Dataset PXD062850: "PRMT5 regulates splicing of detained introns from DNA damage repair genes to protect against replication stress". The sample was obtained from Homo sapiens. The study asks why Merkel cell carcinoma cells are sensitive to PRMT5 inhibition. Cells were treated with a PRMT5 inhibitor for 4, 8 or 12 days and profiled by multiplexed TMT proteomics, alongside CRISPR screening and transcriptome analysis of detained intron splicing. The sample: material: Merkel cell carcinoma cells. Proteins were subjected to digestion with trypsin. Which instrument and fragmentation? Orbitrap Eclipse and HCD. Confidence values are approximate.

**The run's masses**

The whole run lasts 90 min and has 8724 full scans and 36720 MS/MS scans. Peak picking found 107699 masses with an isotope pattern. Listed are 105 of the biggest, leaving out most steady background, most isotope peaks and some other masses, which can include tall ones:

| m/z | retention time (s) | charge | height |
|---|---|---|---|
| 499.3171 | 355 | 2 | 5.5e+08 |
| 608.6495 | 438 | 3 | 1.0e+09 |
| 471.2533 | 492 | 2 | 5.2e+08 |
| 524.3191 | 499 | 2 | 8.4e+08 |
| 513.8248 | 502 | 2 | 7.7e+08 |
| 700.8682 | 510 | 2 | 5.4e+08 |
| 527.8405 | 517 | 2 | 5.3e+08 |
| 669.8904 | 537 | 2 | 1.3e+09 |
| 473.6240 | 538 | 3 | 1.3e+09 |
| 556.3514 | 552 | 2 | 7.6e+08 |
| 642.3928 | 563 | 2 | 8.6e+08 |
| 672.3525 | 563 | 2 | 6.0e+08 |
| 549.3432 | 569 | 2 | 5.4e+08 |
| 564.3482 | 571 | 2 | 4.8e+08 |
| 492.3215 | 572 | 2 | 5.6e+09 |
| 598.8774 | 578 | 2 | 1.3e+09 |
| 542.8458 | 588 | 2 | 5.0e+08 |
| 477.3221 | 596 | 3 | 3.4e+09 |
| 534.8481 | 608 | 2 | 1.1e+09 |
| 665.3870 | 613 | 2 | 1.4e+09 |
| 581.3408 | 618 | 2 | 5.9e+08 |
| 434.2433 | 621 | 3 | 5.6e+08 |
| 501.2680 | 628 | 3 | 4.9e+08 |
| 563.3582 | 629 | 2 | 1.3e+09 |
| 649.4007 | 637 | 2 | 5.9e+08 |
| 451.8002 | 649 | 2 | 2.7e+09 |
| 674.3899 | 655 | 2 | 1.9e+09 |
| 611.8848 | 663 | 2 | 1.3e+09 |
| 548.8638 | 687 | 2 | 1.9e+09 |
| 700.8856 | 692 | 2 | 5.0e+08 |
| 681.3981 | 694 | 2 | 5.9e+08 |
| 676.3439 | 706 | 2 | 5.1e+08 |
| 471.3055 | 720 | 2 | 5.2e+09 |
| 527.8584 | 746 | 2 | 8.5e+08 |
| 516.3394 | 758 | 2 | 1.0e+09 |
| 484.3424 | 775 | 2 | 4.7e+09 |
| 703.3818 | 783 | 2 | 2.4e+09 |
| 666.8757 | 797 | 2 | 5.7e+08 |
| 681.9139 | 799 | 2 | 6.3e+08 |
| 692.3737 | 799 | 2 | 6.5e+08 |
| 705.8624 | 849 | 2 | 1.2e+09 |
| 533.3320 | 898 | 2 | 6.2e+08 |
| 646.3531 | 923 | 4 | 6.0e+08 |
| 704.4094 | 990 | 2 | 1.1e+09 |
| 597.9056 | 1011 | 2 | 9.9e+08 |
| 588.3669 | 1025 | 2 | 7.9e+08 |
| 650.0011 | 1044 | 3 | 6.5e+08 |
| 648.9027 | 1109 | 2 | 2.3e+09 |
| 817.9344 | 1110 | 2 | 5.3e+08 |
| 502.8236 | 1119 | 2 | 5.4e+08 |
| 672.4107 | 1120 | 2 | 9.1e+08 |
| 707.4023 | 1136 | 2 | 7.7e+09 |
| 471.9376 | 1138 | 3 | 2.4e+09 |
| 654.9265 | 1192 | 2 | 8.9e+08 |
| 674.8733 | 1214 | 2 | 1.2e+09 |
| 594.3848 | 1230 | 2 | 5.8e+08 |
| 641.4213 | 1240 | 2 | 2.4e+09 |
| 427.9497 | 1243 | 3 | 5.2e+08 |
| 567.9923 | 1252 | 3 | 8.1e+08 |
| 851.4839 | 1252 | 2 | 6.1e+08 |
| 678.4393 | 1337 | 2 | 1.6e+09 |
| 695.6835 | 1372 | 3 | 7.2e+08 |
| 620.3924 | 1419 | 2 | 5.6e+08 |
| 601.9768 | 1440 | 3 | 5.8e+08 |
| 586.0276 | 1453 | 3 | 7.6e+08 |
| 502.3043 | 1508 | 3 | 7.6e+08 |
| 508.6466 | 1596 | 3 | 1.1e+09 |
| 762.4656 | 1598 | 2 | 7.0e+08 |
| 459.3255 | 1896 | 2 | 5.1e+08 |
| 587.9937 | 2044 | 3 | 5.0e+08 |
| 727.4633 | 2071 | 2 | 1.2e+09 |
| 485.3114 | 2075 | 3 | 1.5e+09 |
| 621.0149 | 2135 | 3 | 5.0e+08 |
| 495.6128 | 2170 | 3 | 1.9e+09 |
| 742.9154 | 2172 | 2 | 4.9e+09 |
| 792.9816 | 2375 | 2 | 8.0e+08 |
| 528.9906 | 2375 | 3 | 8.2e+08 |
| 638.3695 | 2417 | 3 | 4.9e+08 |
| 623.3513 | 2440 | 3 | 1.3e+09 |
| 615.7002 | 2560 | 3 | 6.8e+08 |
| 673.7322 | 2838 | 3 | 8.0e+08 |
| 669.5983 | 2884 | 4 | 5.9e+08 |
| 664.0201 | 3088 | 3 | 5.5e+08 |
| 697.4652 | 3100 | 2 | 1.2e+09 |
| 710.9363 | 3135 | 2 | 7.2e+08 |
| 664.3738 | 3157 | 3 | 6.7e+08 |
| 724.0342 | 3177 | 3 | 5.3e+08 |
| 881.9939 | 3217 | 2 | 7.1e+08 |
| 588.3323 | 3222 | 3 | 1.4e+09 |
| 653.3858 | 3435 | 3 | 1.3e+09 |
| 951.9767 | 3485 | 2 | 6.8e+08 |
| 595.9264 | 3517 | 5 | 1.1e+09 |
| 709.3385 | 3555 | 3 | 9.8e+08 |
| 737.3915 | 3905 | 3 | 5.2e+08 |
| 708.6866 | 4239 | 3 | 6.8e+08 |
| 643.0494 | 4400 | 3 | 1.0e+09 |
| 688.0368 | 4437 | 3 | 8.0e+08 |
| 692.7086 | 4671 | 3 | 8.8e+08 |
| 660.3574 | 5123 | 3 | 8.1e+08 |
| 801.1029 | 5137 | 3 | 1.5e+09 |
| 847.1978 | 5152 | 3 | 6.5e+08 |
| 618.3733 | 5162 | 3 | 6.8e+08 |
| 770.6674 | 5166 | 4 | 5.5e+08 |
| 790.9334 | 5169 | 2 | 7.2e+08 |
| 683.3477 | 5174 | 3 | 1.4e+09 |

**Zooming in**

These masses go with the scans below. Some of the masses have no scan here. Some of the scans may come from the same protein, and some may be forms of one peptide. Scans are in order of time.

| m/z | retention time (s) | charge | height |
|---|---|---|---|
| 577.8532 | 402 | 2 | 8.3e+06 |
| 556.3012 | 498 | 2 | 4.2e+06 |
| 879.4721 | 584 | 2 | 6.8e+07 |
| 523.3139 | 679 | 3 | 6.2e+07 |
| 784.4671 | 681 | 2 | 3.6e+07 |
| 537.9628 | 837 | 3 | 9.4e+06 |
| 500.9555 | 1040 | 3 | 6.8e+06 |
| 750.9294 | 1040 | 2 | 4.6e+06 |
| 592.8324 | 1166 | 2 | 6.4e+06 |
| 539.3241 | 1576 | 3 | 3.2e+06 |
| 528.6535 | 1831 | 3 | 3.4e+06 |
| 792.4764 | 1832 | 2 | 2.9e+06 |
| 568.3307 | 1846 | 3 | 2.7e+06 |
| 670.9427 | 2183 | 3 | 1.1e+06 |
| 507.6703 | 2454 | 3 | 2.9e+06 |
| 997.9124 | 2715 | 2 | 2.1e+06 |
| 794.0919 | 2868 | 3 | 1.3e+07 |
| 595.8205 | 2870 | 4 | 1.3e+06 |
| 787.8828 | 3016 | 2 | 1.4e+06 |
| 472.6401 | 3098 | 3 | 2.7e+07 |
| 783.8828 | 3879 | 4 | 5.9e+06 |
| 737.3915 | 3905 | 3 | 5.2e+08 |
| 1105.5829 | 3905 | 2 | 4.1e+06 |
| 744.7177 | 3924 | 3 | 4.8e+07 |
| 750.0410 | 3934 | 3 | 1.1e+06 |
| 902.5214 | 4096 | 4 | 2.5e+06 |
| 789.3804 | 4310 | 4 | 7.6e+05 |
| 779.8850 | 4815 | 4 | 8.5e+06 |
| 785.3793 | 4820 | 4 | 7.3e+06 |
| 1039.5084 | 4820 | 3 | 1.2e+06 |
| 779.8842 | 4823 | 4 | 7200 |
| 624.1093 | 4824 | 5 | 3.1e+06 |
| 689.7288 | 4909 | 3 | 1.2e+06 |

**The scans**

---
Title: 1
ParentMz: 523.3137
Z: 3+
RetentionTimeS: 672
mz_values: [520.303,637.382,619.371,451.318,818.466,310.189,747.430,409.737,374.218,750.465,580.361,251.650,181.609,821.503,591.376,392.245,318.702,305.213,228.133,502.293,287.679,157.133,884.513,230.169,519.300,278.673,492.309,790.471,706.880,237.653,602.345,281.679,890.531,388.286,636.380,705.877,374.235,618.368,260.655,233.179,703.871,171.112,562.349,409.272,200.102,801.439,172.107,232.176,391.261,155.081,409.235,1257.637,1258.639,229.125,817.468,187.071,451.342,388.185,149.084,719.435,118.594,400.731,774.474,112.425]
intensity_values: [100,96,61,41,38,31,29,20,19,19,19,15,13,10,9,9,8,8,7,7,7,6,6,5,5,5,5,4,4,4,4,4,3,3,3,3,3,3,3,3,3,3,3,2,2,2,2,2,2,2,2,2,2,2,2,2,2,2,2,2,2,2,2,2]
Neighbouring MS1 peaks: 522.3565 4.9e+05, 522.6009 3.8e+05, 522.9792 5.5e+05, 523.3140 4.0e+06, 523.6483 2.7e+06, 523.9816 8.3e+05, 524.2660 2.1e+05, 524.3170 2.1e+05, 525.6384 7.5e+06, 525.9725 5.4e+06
Proposed sequence: (+304.21)-SQVQAIGEK(+304.21) - 0.99
Protein: WASH complex subunit 1 (WASHC1, A8K0Z3) (or a close relative)
Identified fragments: {"internal-IG": 171.11, "internal-QA-CO": 172.11, "internal-GE": 187.07, "internal-QA": 200.10, "internal-QV": 228.13, "y2-H2O++": 281.68, "cleaved tag": 305.21, "y3-H2O++": 310.19, "b1+": 392.25, "y1+": 451.32, "a2+": 492.31, "b2-H2O+": 502.29, "b2+": 520.30, "y2-H2O+": 562.35, "y2+": 580.36, "a3+": 591.38, "b3-NH3+": 602.35, "b3+": 619.37, "y3+": 637.38, "a4+": 719.44, "b4+": 747.43, "y4+": 750.47, "a5+": 790.47, "b5-NH3+": 801.44, "b5+": 818.47, "y5+": 821.50}

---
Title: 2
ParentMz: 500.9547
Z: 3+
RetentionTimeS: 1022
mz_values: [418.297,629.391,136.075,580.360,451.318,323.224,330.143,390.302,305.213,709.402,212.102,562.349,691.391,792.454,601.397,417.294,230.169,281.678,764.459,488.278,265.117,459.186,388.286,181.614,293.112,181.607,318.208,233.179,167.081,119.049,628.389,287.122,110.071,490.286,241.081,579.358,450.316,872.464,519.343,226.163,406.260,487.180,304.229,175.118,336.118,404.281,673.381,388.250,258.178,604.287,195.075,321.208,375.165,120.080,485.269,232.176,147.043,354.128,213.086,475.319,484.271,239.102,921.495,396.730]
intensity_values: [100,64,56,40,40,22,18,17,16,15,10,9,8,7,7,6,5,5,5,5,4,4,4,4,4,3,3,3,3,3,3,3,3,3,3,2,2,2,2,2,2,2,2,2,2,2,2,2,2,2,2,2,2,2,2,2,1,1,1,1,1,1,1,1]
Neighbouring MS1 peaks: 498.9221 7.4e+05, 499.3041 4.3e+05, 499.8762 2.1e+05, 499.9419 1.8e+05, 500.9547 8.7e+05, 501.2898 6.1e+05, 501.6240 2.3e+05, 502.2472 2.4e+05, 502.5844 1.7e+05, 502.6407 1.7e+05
Proposed sequence: (+304.21)-LPNYEEK(+304.21) - 0.98
Protein: Acireductone dioxygenase (ADI1, Q9BV57)
Identified fragments: {"Y immonium": 136.08, "internal-PN": 212.10, "y1++": 226.16, "internal-YE-CO": 265.12, "y2-H2O++": 281.68, "internal-YE": 293.11, "cleaved tag": 305.21, "internal-PNY": 375.17, "a1+": 390.30, "b1+": 418.30, "y1+": 451.32, "y2-H2O+": 562.35, "y2+": 580.36, "a3+": 601.40, "b3+": 629.39, "y3-H2O+": 691.39, "y3+": 709.40, "a4+": 764.46, "b4+": 792.45, "y4+": 872.46, "b5+": 921.50}

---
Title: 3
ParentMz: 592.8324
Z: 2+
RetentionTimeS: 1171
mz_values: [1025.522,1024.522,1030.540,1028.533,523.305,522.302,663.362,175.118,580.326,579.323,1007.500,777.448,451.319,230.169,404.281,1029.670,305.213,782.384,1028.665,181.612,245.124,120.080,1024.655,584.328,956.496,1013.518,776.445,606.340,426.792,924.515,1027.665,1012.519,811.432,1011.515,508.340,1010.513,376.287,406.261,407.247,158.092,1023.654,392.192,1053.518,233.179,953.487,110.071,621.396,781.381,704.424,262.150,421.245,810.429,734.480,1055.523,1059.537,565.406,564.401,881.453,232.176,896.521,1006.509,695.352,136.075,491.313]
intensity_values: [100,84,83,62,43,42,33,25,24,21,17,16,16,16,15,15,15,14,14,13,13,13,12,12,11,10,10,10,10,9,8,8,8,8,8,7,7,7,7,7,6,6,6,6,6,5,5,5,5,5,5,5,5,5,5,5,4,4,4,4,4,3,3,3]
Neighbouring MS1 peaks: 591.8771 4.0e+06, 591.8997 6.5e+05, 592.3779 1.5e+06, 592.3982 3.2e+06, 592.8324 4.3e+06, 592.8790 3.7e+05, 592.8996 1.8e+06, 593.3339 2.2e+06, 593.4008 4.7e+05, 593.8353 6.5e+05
Proposed sequence: (+304.21)-VSGDIFSR - 0.95
Protein: WASH complex subunit 1 (WASHC1, A8K0Z3) (or a close relative)
Identified fragments: {"F immonium": 120.08, "y1-NH3+": 158.09, "y1+": 175.12, "y2-NH3+": 245.12, "y2+": 262.15, "cleaved tag": 305.21, "a1+": 376.29, "y3-NH3+": 392.19, "b1+": 404.28, "b2+": 491.31, "y4+": 522.30, "b4+": 663.36, "b5+": 776.45, "y7+": 781.38}

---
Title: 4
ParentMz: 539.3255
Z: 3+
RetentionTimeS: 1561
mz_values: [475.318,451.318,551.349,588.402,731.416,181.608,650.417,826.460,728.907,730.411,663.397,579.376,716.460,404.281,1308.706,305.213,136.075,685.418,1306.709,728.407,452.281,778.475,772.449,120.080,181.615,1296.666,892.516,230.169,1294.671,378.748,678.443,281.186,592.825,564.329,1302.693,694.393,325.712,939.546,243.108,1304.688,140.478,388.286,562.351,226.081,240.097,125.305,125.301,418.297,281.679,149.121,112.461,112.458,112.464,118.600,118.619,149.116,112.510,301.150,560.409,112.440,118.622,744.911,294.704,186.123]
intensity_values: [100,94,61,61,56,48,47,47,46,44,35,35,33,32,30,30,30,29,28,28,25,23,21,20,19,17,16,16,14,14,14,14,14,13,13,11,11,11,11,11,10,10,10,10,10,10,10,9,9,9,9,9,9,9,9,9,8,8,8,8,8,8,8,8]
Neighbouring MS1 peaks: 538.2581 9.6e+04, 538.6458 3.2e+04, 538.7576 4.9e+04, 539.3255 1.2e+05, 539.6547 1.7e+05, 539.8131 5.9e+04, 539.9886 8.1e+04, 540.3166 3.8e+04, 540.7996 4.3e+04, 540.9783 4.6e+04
Proposed sequence: (+304.21)-VALQQSFSK(+304.21) - 0.99
Protein: Disco-interacting protein 2 homolog B (DIP2B, Q9P265)
Identified fragments: {"F immonium": 120.08, "cleaved tag": 305.21, "b1+": 404.28, "y1+": 451.32, "b2+": 475.32, "a3+": 560.41, "b3+": 588.40, "y3+": 685.42, "b4+": 716.46, "y4+": 772.45}

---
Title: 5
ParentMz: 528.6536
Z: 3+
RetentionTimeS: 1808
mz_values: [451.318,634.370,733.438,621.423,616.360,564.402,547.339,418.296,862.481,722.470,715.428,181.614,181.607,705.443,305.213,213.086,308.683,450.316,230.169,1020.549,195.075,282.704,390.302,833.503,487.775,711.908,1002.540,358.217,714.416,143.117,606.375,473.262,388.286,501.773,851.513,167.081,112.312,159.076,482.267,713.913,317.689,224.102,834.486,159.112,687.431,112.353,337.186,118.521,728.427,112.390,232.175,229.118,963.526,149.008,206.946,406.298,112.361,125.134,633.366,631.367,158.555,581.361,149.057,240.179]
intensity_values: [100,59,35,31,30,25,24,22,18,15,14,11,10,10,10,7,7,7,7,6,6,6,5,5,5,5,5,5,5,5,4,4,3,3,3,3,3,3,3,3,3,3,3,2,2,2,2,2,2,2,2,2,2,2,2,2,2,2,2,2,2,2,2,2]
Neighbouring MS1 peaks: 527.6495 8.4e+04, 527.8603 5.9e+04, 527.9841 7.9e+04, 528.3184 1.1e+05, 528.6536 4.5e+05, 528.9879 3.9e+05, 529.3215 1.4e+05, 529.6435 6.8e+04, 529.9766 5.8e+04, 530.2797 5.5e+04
Proposed sequence: (+304.21)-IESVETGLK(+304.21) - 0.99
Protein: Mitochondrial ribosome-associated GTPase 1 (MTG1, Q9BT17)
Identified fragments: {"internal-TG": 159.08, "internal-VE": 229.12, "y2++": 282.70, "cleaved tag": 305.21, "a1+": 390.30, "b1+": 418.30, "y1+": 451.32, "b2+": 547.34, "y2+": 564.40, "a3+": 606.38, "b3-H2O+": 616.36, "y3+": 621.42, "b3+": 634.37, "y4-NH3+": 705.44, "b4-H2O+": 715.43, "y4+": 722.47, "b4+": 733.44, "y5-H2O+": 833.50, "y5-NH3+": 834.49, "y5+": 851.51, "b5+": 862.48, "b6+": 963.53, "b7-H2O+": 1002.54, "b7+": 1020.55}

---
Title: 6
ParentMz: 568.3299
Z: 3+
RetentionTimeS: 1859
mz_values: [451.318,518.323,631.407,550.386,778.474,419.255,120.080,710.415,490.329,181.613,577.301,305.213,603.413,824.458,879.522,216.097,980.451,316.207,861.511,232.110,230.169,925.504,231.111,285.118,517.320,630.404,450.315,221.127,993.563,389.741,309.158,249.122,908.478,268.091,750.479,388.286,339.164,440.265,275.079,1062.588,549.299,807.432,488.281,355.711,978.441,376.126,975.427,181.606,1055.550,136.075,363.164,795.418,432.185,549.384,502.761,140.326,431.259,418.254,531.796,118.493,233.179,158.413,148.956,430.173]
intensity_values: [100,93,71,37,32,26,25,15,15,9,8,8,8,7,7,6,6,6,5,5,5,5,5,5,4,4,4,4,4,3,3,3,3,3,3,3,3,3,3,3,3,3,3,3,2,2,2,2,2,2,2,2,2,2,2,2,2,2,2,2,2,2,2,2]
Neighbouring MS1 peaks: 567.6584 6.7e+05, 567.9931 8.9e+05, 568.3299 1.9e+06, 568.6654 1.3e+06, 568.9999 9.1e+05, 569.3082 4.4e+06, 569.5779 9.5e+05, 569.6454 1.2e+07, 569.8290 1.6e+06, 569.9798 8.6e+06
Proposed sequence: (+304.21)-NVIFTNC(+57.02)VK(+304.21) - 0.99
Protein: Mitochondrial ribosome-associated GTPase 1 (MTG1, Q9BT17)
Identified fragments: {"F immonium": 120.08, "internal-TN": 216.10, "internal-FT-CO": 221.13, "internal-FT-H2O": 231.11, "internal-FT": 249.12, "internal-NC(+57.02)": 275.08, "cleaved tag": 305.21, "y3++": 355.71, "internal-FTN": 363.16, "internal-TNC(+57.02)": 376.13, "b1+": 419.26, "y1+": 451.32, "a2+": 490.33, "b2+": 518.32, "y2+": 550.39, "a3+": 603.41, "b3+": 631.41, "y3+": 710.42, "a4+": 750.48, "b4+": 778.47, "y4-NH3+": 807.43, "y4+": 824.46, "b5-H2O+": 861.51, "b5+": 879.52, "y5-NH3+": 908.48, "y5+": 925.50, "b6+": 993.56, "y6-NH3+": 1055.55}

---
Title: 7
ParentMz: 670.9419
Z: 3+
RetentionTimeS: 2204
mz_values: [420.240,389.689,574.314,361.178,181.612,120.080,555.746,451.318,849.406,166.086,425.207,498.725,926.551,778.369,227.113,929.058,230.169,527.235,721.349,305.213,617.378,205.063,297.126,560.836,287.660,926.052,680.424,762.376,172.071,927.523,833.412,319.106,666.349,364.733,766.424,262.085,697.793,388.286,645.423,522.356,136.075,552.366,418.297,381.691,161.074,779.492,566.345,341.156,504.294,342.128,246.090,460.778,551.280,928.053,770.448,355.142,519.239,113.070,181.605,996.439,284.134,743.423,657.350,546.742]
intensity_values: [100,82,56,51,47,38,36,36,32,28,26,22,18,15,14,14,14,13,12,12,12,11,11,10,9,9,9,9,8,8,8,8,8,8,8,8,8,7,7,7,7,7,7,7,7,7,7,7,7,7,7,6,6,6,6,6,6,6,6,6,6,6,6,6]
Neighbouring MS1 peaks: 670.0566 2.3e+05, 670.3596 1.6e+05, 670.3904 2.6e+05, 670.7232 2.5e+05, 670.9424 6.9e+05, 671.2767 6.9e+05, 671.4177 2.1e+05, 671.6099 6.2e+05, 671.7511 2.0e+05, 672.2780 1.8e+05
Proposed sequence: (+304.21)-DPGM(+15.99)GAM(+15.99)GGMGGGMGGGMF - 0.90
Protein: 60 kDa heat shock protein, mitochondrial (HSPD1, P10809)
Identified fragments: {"F immonium": 120.08, "y1+": 166.09, "internal-GGG": 172.07, "internal-GGM": 246.09, "internal-GM(+15.99)G": 262.09, "y2+": 297.13, "cleaved tag": 305.21, "b1+": 420.24, "b3+": 574.31, "b4-CH4SO+": 657.35, "b4+": 721.35, "b5+": 778.37, "b6+": 849.41, "b7+": 996.44}

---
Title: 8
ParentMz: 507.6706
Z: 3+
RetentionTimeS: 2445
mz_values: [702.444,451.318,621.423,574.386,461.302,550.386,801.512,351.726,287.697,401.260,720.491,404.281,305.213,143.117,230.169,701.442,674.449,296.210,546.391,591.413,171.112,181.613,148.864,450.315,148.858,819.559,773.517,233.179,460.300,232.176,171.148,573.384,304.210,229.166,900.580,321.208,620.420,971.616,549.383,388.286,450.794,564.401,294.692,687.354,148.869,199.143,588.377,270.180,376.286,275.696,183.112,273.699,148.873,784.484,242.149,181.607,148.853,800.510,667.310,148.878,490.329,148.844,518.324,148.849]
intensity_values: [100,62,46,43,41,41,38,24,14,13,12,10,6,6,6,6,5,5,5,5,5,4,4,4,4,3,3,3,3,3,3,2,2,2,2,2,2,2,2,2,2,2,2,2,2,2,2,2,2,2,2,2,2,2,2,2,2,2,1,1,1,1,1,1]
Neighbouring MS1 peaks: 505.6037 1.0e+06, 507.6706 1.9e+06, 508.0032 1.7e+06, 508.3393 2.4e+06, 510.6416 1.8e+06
Proposed sequence: (+304.21)-VGLQVVAVK(+304.21) - 0.99
Protein: 60 kDa heat shock protein, mitochondrial (HSPD1, P10809)
Identified fragments: {"internal-GL-CO": 143.12, "internal-GL": 171.11, "internal-VV-CO": 171.15, "internal-VV": 199.14, "internal-LQ": 242.15, "internal-VVA": 270.18, "y2++": 275.70, "cleaved tag": 305.21, "a1+": 376.29, "b1+": 404.28, "y1+": 451.32, "b2+": 461.30, "a3+": 546.39, "y2+": 550.39, "b3+": 574.39, "y3+": 621.42, "a4+": 674.45, "b4+": 702.44, "y4+": 720.49, "a5+": 773.52, "b5-NH3+": 784.48, "b5+": 801.51, "y5+": 819.56, "b6+": 900.58, "b7+": 971.62}

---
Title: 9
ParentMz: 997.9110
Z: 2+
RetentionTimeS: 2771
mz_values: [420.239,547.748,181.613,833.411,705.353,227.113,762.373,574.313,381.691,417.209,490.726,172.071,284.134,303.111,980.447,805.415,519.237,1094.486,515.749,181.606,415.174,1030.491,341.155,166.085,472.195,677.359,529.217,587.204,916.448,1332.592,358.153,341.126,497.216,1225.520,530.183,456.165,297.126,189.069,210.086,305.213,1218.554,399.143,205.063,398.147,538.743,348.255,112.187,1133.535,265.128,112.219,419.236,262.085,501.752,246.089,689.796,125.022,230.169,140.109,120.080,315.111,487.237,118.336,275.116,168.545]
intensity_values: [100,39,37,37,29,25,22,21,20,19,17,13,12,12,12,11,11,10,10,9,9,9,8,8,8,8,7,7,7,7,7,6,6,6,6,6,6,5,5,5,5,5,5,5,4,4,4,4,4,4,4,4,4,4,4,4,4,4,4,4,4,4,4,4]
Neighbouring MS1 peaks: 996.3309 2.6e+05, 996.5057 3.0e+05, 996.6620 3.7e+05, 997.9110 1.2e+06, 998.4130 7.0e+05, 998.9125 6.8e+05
Compared with scan 7, this peptide measures about 16.00 Da lighter. Shared peaks include that scan's b1+, b3+, y1+ and y2+. Shifted by that mass: scan 7's b4+ to 705.35, b5+ to 762.37, b6+ to 833.41, b7+ to 980.45.
Proposed sequence: (+304.21)-DPGMGAM(+15.99)GGMGGGMGGGMF - 0.99
Protein: 60 kDa heat shock protein, mitochondrial (HSPD1, P10809)
Identified fragments: {"F immonium": 120.08, "y1+": 166.09, "internal-GGG": 172.07, "internal-GMG": 246.09, "internal-M(+15.99)GG": 262.09, "y2+": 297.13, "internal-GGMG": 303.11, "cleaved tag": 305.21, "b1+": 420.24, "b3+": 574.31, "a4+": 677.36, "b4+": 705.35, "b5+": 762.37, "a6+": 805.42, "b6+": 833.41, "b7-CH4SO+": 916.45, "b7+": 980.45, "b9-CH4SO+": 1030.49, "b9+": 1094.49, "b11-CH4SO+": 1218.55, "b10+": 1225.52, "b13-CH4SO+": 1332.59}

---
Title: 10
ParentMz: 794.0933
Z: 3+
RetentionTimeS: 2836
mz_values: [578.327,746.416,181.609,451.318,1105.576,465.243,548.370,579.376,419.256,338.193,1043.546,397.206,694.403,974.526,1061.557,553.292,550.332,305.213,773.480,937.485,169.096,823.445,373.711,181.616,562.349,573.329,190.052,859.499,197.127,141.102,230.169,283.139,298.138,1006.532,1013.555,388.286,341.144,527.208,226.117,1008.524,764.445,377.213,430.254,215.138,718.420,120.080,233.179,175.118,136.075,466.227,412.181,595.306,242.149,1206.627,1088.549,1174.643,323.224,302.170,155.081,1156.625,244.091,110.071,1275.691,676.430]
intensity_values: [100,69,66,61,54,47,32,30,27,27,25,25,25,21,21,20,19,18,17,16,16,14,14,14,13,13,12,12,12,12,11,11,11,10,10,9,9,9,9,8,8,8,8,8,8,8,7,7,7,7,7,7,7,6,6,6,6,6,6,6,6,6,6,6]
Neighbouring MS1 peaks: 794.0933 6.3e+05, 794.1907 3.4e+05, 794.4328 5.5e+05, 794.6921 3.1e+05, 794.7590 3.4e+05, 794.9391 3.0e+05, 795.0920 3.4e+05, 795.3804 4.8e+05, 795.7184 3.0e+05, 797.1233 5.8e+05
Proposed sequence: (+304.21)-C(+57.02)IPALDSLTPANEDQK(+304.21) - 0.99
Protein: 60 kDa heat shock protein, mitochondrial (HSPD1, P10809)
Identified fragments: {"internal-PA-CO": 141.10, "internal-PA": 169.10, "internal-LT-H2O": 197.13, "internal-LT": 215.14, "internal-NE": 244.09, "internal-PAN": 283.14, "internal-SLT": 302.17, "cleaved tag": 305.21, "internal-PALD": 397.21, "internal-PANE": 412.18, "y1+": 451.32, "b1+": 465.24, "internal-PANED": 527.21, "a2+": 550.33, "y7++": 553.29, "y2-NH3+": 562.35, "b2+": 578.33, "y2+": 579.38, "y8-NH3++": 595.31, "y3+": 694.40, "a4+": 718.42, "b4+": 746.42, "y4+": 823.45, "b5+": 859.50, "y5+": 937.49, "b6+": 974.53, "y6+": 1008.52, "b7-H2O+": 1043.55, "b7+": 1061.56, "y7-NH3+": 1088.55, "y7+": 1105.58, "b8-H2O+": 1156.63, "b8+": 1174.64, "y8+": 1206.63, "b9+": 1275.69}
Likely co-fragmented peptide: (+304.21)-NPGPTLELQDGPGAPTPVLNQPGAPK(+304.21), charge 4, m/z 794.19; its peaks: y2+ 548.37, b3+ 573.33, y4+ 676.43, y5+ 773.48, b7+ 1013.56

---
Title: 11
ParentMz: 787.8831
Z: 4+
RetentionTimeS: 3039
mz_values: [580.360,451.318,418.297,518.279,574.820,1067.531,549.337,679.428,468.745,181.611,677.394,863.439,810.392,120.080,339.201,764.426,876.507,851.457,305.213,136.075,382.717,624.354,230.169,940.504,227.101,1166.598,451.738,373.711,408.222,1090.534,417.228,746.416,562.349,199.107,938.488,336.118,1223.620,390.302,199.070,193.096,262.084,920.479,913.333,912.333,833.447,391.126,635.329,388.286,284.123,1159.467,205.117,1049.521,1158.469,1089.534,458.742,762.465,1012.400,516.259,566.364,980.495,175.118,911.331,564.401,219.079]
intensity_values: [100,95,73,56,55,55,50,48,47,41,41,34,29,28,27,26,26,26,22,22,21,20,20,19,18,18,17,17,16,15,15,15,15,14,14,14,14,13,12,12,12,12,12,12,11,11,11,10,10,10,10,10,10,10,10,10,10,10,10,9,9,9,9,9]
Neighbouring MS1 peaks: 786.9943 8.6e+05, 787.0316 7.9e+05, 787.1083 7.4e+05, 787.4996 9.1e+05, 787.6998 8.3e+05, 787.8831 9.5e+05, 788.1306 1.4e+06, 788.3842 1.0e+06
Proposed sequence: (+304.21)-IMQSSSEVGYDAM(+15.99)AGDFVNM(+15.99)VEK(+304.21) - 0.99
Protein: 60 kDa heat shock protein, mitochondrial (HSPD1, P10809)
Identified fragments: {"F immonium": 120.08, "Y immonium": 136.08, "internal-AM(+15.99)": 219.08, "internal-NM(+15.99)": 262.08, "cleaved tag": 305.21, "internal-GYD": 336.12, "a1+": 390.30, "internal-M(+15.99)AGD": 391.13, "b1+": 418.30, "y1+": 451.32, "b2+": 549.34, "y2-H2O+": 562.35, "y2+": 580.36, "b3+": 677.39, "y3+": 679.43, "b4-H2O+": 746.42, "y4-CH4SO+": 762.47, "b4+": 764.43, "b5-H2O+": 833.45, "b5+": 851.46, "y5-CH4SO+": 876.51, "b6-H2O+": 920.48, "b6+": 938.49, "y5+": 940.50, "b7-H2O+": 1049.52, "b7+": 1067.53, "b8+": 1166.60, "b9+": 1223.62}

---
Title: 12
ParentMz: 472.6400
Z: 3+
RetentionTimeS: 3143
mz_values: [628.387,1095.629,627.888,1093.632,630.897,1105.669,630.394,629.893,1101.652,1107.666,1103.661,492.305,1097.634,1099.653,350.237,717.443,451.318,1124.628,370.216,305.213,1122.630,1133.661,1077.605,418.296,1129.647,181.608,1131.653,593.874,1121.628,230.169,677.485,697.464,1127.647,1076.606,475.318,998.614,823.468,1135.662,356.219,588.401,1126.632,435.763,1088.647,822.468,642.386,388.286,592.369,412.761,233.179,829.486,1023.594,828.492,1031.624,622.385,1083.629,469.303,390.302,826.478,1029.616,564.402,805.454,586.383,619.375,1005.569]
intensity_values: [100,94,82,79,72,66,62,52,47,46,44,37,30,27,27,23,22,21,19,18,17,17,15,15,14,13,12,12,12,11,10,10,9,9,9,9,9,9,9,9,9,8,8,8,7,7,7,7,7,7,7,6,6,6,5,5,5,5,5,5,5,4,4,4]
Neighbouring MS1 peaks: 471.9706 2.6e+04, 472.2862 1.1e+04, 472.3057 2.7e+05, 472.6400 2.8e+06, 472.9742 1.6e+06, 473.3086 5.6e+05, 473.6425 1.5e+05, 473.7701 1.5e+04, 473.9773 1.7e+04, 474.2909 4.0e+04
Proposed sequence: (+304.21)-IGIEIIK(+304.21) + a sodium ion in place of a proton (+21.982 Da) (site open) - 0.40 or something unlisted - 0.60
Protein: 60 kDa heat shock protein, mitochondrial (HSPD1, P10809), if the peptide is right
Identified fragments: {"cleaved tag": 305.21, "a1+": 390.30, "b1+": 418.30, "y1+": 451.32, "b2+": 475.32, "y2+": 564.40, "b3+": 588.40, "y3+": 677.49, "y6+": 998.61}

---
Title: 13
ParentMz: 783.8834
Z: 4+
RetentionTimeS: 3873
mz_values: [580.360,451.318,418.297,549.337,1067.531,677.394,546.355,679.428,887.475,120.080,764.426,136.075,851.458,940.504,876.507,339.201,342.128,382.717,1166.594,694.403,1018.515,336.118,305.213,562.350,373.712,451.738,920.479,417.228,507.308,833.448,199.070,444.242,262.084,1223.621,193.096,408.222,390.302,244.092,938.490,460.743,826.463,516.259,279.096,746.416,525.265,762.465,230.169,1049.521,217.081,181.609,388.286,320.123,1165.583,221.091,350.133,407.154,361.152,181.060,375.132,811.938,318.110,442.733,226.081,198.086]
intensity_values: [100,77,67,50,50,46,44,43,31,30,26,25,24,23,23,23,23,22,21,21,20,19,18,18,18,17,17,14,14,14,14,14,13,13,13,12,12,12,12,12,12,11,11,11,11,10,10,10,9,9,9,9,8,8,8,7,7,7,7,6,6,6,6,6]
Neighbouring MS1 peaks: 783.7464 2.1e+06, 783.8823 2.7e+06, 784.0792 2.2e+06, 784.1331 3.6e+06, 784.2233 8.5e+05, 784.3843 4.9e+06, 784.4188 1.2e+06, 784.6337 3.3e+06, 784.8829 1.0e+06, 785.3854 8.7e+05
Compared with scan 11, the neutral mass is about 16.00 Da lighter. Shared peaks include scan 11's b6+, b7+, b8+, b9+, y1+, y2+, y3+ and y5+.
Proposed sequence: (+304.21)-IMQSSSEVGYDAMAGDFVNM(+15.99)VEK(+304.21) - 0.99
Protein: 60 kDa heat shock protein, mitochondrial (HSPD1, P10809)
Identified fragments: {"F immonium": 120.08, "Y immonium": 136.08, "internal-GY-CO": 193.10, "internal-SE-H2O": 199.07, "internal-SE": 217.08, "internal-GY": 221.09, "internal-AGD": 244.09, "internal-NM(+15.99)": 262.08, "internal-YD": 279.10, "cleaved tag": 305.21, "internal-DAM": 318.11, "internal-GDF": 320.12, "internal-GYD": 336.12, "internal-YDA": 350.13, "internal-VNM(+15.99)": 361.15, "internal-MAGD": 375.13, "a1+": 390.30, "internal-GYDA": 407.15, "b1+": 418.30, "y1+": 451.32, "b2+": 549.34, "y2-H2O+": 562.35, "y2+": 580.36, "b3+": 677.39, "y3+": 679.43, "b4-H2O+": 746.42, "y4-CH4SO+": 762.47, "b4+": 764.43, "y4+": 826.46, "b5-H2O+": 833.45, "b5+": 851.46, "y5-CH4SO+": 876.51, "b6-H2O+": 920.48, "b6+": 938.49, "y5+": 940.50, "b7-H2O+": 1049.52, "b7+": 1067.53, "b8+": 1166.59, "b9+": 1223.62}

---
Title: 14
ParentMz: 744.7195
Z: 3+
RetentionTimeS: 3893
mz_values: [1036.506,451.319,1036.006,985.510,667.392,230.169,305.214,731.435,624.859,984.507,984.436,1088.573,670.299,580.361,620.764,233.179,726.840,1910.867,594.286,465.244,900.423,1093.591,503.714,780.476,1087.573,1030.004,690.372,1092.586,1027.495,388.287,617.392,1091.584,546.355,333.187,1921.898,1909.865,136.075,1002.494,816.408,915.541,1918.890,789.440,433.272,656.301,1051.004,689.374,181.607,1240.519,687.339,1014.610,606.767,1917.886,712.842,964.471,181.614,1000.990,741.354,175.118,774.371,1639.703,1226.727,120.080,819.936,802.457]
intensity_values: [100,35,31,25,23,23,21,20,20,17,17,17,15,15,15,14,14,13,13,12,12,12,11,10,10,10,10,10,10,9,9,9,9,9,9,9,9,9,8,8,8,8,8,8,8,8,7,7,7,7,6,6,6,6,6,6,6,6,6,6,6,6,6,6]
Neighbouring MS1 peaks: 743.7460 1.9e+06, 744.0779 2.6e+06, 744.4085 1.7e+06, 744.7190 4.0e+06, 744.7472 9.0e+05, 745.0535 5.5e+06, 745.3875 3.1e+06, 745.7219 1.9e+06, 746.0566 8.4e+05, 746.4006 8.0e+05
Proposed sequence: unidentified

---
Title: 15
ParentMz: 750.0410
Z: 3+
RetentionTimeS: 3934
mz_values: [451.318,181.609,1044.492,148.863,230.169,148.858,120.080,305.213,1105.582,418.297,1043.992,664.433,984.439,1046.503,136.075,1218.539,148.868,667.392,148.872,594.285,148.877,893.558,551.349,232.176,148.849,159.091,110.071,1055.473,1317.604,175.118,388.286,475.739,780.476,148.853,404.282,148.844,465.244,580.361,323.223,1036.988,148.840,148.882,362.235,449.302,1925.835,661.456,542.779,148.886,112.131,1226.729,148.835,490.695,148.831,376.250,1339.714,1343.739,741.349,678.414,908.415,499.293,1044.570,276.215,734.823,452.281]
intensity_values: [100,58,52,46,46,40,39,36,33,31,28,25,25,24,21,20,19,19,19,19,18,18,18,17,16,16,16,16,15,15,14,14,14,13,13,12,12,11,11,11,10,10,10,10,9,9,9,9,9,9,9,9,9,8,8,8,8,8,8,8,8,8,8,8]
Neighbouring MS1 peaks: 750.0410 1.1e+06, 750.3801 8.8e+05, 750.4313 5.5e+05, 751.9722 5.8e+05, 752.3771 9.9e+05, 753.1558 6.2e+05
Proposed sequence: unassigned

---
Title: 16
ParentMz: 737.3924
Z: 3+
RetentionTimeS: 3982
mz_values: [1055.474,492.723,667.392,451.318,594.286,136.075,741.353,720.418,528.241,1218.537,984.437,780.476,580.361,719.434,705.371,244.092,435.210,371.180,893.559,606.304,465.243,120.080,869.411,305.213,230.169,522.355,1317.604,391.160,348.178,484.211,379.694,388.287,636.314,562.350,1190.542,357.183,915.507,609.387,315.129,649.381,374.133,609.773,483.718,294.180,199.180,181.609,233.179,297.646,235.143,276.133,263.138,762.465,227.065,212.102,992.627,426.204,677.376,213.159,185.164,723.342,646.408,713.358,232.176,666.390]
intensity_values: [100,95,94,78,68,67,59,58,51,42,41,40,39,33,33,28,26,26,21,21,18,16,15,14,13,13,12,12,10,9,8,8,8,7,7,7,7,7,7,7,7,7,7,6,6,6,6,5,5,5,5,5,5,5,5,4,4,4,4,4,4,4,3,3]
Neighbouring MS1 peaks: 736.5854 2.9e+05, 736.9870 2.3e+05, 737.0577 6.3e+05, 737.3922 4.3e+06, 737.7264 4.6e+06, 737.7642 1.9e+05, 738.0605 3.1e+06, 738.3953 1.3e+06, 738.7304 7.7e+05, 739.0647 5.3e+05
Proposed sequence: (+304.21)-C(+57.02)EFQDAYVLLSEK(+304.21) - 0.99
Protein: 60 kDa heat shock protein, mitochondrial (HSPD1, P10809)
Identified fragments: {"F immonium": 120.08, "Y immonium": 136.08, "internal-VL-CO": 185.16, "internal-VL": 213.16, "internal-YV-CO": 235.14, "internal-QD": 244.09, "internal-YV": 263.14, "internal-FQ": 276.13, "cleaved tag": 305.21, "internal-QDA": 315.13, "internal-FQD": 391.16, "y1+": 451.32, "b1+": 465.24, "y2-H2O+": 562.35, "y2+": 580.36, "b2+": 594.29, "y3-H2O+": 649.38, "y3+": 667.39, "a3+": 713.36, "b3-H2O+": 723.34, "b3+": 741.35, "y4-H2O+": 762.47, "y4+": 780.48, "b4+": 869.41, "y5+": 893.56, "b5+": 984.44, "y6+": 992.63, "b6+": 1055.47, "a7+": 1190.54, "b7+": 1218.54, "b8+": 1317.60}

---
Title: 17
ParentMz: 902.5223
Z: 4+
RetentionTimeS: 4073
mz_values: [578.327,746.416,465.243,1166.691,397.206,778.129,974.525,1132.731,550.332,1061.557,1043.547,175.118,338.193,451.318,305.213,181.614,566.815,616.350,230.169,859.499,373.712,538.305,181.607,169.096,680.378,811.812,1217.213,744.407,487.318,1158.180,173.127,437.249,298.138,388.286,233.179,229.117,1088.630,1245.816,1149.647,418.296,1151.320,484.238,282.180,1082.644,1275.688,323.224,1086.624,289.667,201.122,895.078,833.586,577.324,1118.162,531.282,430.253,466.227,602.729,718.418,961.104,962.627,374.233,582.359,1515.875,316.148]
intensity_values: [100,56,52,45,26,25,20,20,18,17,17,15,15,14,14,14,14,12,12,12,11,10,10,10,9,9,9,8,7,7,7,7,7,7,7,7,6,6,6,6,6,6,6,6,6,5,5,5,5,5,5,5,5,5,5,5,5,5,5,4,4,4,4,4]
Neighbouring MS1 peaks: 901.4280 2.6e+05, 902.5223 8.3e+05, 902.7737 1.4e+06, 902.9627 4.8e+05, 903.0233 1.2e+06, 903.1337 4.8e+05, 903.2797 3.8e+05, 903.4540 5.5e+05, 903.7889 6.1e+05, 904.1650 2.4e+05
Compared with scan 10, the neutral mass is about 1226.80 Da heavier. The peaks in common include that scan's b1+, b2+, b4+, b5+, b6+, b7+ and b9+. Moved by the same mass, divided by the ion's charge: scan 10's y7++ to 1166.69 (y15++ here).
Proposed sequence: (+304.21)-C(+57.02)IPALDSLTPANEDQK(+304.21)IGIEIIK(+304.21)R - 0.99
Protein: 60 kDa heat shock protein, mitochondrial (HSPD1, P10809)
Identified fragments: {"internal-PA": 169.10, "internal-SL-CO": 173.13, "y1+": 175.12, "internal-SL": 201.12, "internal-LD": 229.12, "internal-IPA": 282.18, "internal-LDS-H2O": 298.14, "cleaved tag": 305.21, "internal-LDS": 316.15, "internal-PALD": 397.21, "a1+": 437.25, "b1+": 465.24, "internal-PALDS": 484.24, "a2+": 550.33, "b2+": 578.33, "y10+++": 602.73, "a4+": 718.42, "b4+": 746.42, "y15+++": 778.13, "y16+++": 811.81, "y4+": 833.59, "b5+": 859.50, "y10-NH3++": 895.08, "y11++": 961.10, "y5+": 962.63, "b6+": 974.53, "b7-H2O+": 1043.55, "b7+": 1061.56, "y13++": 1082.64, "y14++": 1118.16, "y7+": 1132.73, "y15-NH3++": 1158.18, "y15++": 1166.69, "y16++": 1217.21, "y8+": 1245.82, "b9+": 1275.69}

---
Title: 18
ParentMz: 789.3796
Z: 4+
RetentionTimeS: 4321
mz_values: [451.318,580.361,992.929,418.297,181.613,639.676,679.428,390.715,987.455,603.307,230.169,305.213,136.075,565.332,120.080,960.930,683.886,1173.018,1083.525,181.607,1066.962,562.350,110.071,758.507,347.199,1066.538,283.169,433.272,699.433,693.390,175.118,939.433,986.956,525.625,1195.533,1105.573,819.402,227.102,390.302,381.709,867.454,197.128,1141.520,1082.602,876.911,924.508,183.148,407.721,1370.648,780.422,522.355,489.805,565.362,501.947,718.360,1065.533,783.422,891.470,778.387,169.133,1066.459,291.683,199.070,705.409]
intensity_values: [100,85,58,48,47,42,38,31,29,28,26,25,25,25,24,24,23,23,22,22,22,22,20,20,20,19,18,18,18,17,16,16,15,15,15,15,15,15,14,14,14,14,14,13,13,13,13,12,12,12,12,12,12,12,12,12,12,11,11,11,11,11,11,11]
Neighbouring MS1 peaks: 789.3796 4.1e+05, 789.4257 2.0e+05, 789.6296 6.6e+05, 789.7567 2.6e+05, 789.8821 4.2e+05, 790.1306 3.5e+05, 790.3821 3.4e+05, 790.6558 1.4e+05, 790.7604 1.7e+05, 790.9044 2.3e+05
Against scan 11, the neutral mass is about 5.99 Da heavier. The peaks in common include scan 11's b1+, y1+, y2+ and y3+.
Proposed sequence: (+304.21)-IM(+15.99)QSSSEVGYDAMAGDFVNMVEK(+304.21) plus a sodium ion in place of a proton (+21.982 Da), site not determined - 0.90
Protein: 60 kDa heat shock protein, mitochondrial (HSPD1, P10809)
Identified fragments: {"F immonium": 120.08, "Y immonium": 136.08, "cleaved tag": 305.21, "a1+": 390.30, "b1+": 418.30, "y1+": 451.32, "y2-H2O+": 562.35, "b2+": 565.33, "y2+": 580.36, "y3+": 679.43, "b3+": 693.39, "y10++": 718.36, "b4+": 780.42, "y12++": 819.40, "b5+": 867.45, "y13++": 876.91, "y5+": 924.51, "y15++": 986.96, "y15++ 13C": 987.46, "b7+": 1083.53}

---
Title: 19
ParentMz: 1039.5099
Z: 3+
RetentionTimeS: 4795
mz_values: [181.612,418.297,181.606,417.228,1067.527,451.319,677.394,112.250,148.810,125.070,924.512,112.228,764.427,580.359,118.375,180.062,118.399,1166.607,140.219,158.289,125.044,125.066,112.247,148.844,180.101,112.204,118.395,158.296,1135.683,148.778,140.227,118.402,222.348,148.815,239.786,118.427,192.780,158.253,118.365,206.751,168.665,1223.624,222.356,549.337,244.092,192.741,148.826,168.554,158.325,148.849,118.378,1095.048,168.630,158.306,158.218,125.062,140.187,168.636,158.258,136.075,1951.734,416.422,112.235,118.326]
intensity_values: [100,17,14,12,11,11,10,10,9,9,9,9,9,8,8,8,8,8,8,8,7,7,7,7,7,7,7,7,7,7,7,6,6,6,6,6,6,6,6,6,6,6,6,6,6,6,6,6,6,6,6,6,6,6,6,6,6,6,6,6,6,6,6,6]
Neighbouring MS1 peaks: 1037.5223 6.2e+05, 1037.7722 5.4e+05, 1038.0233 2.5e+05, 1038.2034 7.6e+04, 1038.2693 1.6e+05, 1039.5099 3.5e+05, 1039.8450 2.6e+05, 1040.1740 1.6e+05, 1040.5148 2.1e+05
Against scan 13, this peptide measures about 16.00 Da lighter. Recurring here: that scan's b2+, b3+, b4+, b7+, b8+, b9+, y1+ and y2+. Shifted by that mass: scan 13's y5+ to 924.51.
Proposed sequence: (+304.21)-IMQSSSEVGYDAMAGDFVNMVEK(+304.21) - 0.90
Protein: 60 kDa heat shock protein, mitochondrial (HSPD1, P10809)
Identified fragments: {"Y immonium": 136.08, "b1+": 418.30, "y1+": 451.32, "b2+": 549.34, "y2+": 580.36, "b3+": 677.39, "b4+": 764.43, "y5+": 924.51, "b7+": 1067.53, "b8+": 1166.61, "b9+": 1223.62}

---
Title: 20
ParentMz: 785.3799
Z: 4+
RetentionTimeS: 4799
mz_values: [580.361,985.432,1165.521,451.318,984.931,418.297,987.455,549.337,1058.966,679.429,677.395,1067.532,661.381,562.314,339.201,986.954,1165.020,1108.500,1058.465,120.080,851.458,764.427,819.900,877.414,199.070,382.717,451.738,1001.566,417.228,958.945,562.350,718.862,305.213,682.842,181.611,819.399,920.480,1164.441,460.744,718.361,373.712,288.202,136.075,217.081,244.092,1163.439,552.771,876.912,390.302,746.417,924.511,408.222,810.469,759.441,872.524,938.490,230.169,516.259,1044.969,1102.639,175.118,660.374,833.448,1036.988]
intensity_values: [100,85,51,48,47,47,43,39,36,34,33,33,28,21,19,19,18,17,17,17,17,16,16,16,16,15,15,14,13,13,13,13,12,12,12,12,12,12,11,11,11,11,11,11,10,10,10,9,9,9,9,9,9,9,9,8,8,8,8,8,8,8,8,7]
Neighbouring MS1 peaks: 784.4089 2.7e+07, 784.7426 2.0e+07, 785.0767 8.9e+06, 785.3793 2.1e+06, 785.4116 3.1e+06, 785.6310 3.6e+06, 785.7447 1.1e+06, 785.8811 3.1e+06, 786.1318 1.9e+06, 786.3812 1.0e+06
Proposed sequence: unassigned

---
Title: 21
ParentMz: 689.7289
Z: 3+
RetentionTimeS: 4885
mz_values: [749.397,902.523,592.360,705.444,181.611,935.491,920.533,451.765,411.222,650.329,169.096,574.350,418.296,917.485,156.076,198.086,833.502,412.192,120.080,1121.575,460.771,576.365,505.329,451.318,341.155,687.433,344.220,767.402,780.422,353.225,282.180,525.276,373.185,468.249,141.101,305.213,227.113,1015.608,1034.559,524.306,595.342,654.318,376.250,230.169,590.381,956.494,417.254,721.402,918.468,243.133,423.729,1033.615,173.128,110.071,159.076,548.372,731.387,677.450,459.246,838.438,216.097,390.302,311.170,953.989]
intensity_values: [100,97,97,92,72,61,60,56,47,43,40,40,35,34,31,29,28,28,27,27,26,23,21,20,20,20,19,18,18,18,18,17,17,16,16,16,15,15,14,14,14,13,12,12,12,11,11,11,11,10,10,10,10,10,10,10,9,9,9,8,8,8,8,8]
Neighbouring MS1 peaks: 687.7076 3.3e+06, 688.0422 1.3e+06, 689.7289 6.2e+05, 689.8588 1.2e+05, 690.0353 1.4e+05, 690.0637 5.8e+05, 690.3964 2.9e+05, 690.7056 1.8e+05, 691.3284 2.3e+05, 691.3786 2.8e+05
Proposed sequence: (+304.21)-ISSIQSIVPALEIANAH - 0.99
Protein: 60 kDa heat shock protein, mitochondrial (HSPD1, P10809)
Identified fragments: {"H immonium": 110.07, "internal-PA-CO": 141.10, "y1+": 156.08, "internal-PA": 169.10, "y4-NH3++": 198.09, "internal-QS": 216.10, "y2+": 227.11, "internal-LE": 243.13, "internal-PAL": 282.18, "cleaved tag": 305.21, "y3+": 341.16, "a1+": 390.30, "internal-PALE": 411.22, "y4+": 412.19, "b1+": 418.30, "y9-H2O++": 459.25, "y9++": 468.25, "b2+": 505.33, "internal-PALEI": 524.31, "y5+": 525.28, "b3-H2O+": 574.35, "b3+": 592.36, "internal-PALEIA": 595.34, "y6+": 654.32, "a4+": 677.45, "b4-H2O+": 687.43, "b4+": 705.44, "y7-H2O+": 749.40, "y7+": 767.40, "b5+": 833.50, "y8+": 838.44, "b6-H2O+": 902.52, "y9-H2O+": 917.49, "y9-NH3+": 918.47, "b6+": 920.53, "y9+": 935.49, "b7-H2O+": 1015.61, "b7+": 1033.62, "y10+": 1034.56}

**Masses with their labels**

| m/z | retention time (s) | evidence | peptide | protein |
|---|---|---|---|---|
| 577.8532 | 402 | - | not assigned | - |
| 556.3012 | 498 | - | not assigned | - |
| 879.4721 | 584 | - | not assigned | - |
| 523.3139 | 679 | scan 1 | (+304.21)-SQVQAIGEK(+304.21) | WASHC1 (or a close relative) |
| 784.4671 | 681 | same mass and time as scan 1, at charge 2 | (+304.21)-SQVQAIGEK(+304.21) | WASHC1 (or a close relative) |
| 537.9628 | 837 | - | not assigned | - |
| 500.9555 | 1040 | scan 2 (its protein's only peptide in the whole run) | (+304.21)-LPNYEEK(+304.21) | ADI1 (rests on one peptide) |
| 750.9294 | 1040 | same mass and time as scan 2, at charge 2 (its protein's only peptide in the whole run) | (+304.21)-LPNYEEK(+304.21) | ADI1 (rests on one peptide) |
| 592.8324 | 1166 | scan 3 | (+304.21)-VSGDIFSR | WASHC1 (or a close relative) |
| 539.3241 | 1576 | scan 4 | (+304.21)-VALQQSFSK(+304.21) | DIP2B |
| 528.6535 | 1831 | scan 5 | (+304.21)-IESVETGLK(+304.21) | MTG1 |
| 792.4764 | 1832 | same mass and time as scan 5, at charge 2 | (+304.21)-IESVETGLK(+304.21) | MTG1 |
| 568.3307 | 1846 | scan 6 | (+304.21)-NVIFTNC(+57.02)VK(+304.21) | MTG1 |
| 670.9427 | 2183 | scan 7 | (+304.21)-DPGM(+15.99)GAM(+15.99)GGMGGGMGGGMF | HSPD1 |
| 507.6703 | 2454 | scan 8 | (+304.21)-VGLQVVAVK(+304.21) | HSPD1 |
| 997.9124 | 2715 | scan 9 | (+304.21)-DPGMGAM(+15.99)GGMGGGMGGGMF | HSPD1 |
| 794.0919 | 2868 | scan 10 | (+304.21)-C(+57.02)IPALDSLTPANEDQK(+304.21) | HSPD1 |
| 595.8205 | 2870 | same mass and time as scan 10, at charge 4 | (+304.21)-C(+57.02)IPALDSLTPANEDQK(+304.21) | HSPD1 |
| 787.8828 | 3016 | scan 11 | (+304.21)-IMQSSSEVGYDAM(+15.99)AGDFVNM(+15.99)VEK(+304.21) | HSPD1 |
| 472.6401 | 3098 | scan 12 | (+304.21)-IGIEIIK(+304.21) with a sodium ion in place of a proton (+21.982 Da); the site is not settled (only a guess) | HSPD1, if the peptide is right |
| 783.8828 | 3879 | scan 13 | (+304.21)-IMQSSSEVGYDAMAGDFVNM(+15.99)VEK(+304.21) | HSPD1 |
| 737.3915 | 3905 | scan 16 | (+304.21)-C(+57.02)EFQDAYVLLSEK(+304.21) | HSPD1 |
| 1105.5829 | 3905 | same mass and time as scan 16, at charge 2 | (+304.21)-C(+57.02)EFQDAYVLLSEK(+304.21) | HSPD1 |
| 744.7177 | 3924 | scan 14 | not assigned | - |
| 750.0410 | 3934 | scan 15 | not assigned | - |
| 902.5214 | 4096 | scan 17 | (+304.21)-C(+57.02)IPALDSLTPANEDQK(+304.21)IGIEIIK(+304.21)R | HSPD1 |
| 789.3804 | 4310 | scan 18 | (+304.21)-IM(+15.99)QSSSEVGYDAMAGDFVNMVEK(+304.21) with a sodium ion in place of a proton (+21.982 Da) (unlocalised) | HSPD1 |
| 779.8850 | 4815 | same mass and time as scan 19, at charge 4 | (+304.21)-IMQSSSEVGYDAMAGDFVNMVEK(+304.21) | HSPD1 |
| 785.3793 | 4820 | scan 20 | not assigned | - |
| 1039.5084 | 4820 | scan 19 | (+304.21)-IMQSSSEVGYDAMAGDFVNMVEK(+304.21) | HSPD1 |
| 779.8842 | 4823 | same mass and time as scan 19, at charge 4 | (+304.21)-IMQSSSEVGYDAMAGDFVNMVEK(+304.21) | HSPD1 |
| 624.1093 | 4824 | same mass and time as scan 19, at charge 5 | (+304.21)-IMQSSSEVGYDAMAGDFVNMVEK(+304.21) | HSPD1 |
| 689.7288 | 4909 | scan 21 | (+304.21)-ISSIQSIVPALEIANAH | HSPD1 |

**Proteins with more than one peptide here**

- Scans 1 and 3: 2 peptides of WASH complex subunit 1 (WASHC1, A8K0Z3). These scans cover residues 43-50 and 60-68 of its 465 residues. Each could also come from a close relative.
- Scans 5 and 6: 2 peptides of Mitochondrial ribosome-associated GTPase 1 (MTG1, Q9BT17). These scans cover residues 107-115 and 211-219 of its 334 residues.
- Scans 7, 8, 9, 10, 11, 13, 16, 17, 18, 19 and 21: 7 peptides of 60 kDa heat shock protein, mitochondrial (HSPD1, P10809). These scans cover residues 237-249, 251-267, 293-301, 447-470, 494-516 and 555-573 of its 573 residues. Scan 12 may belong here too.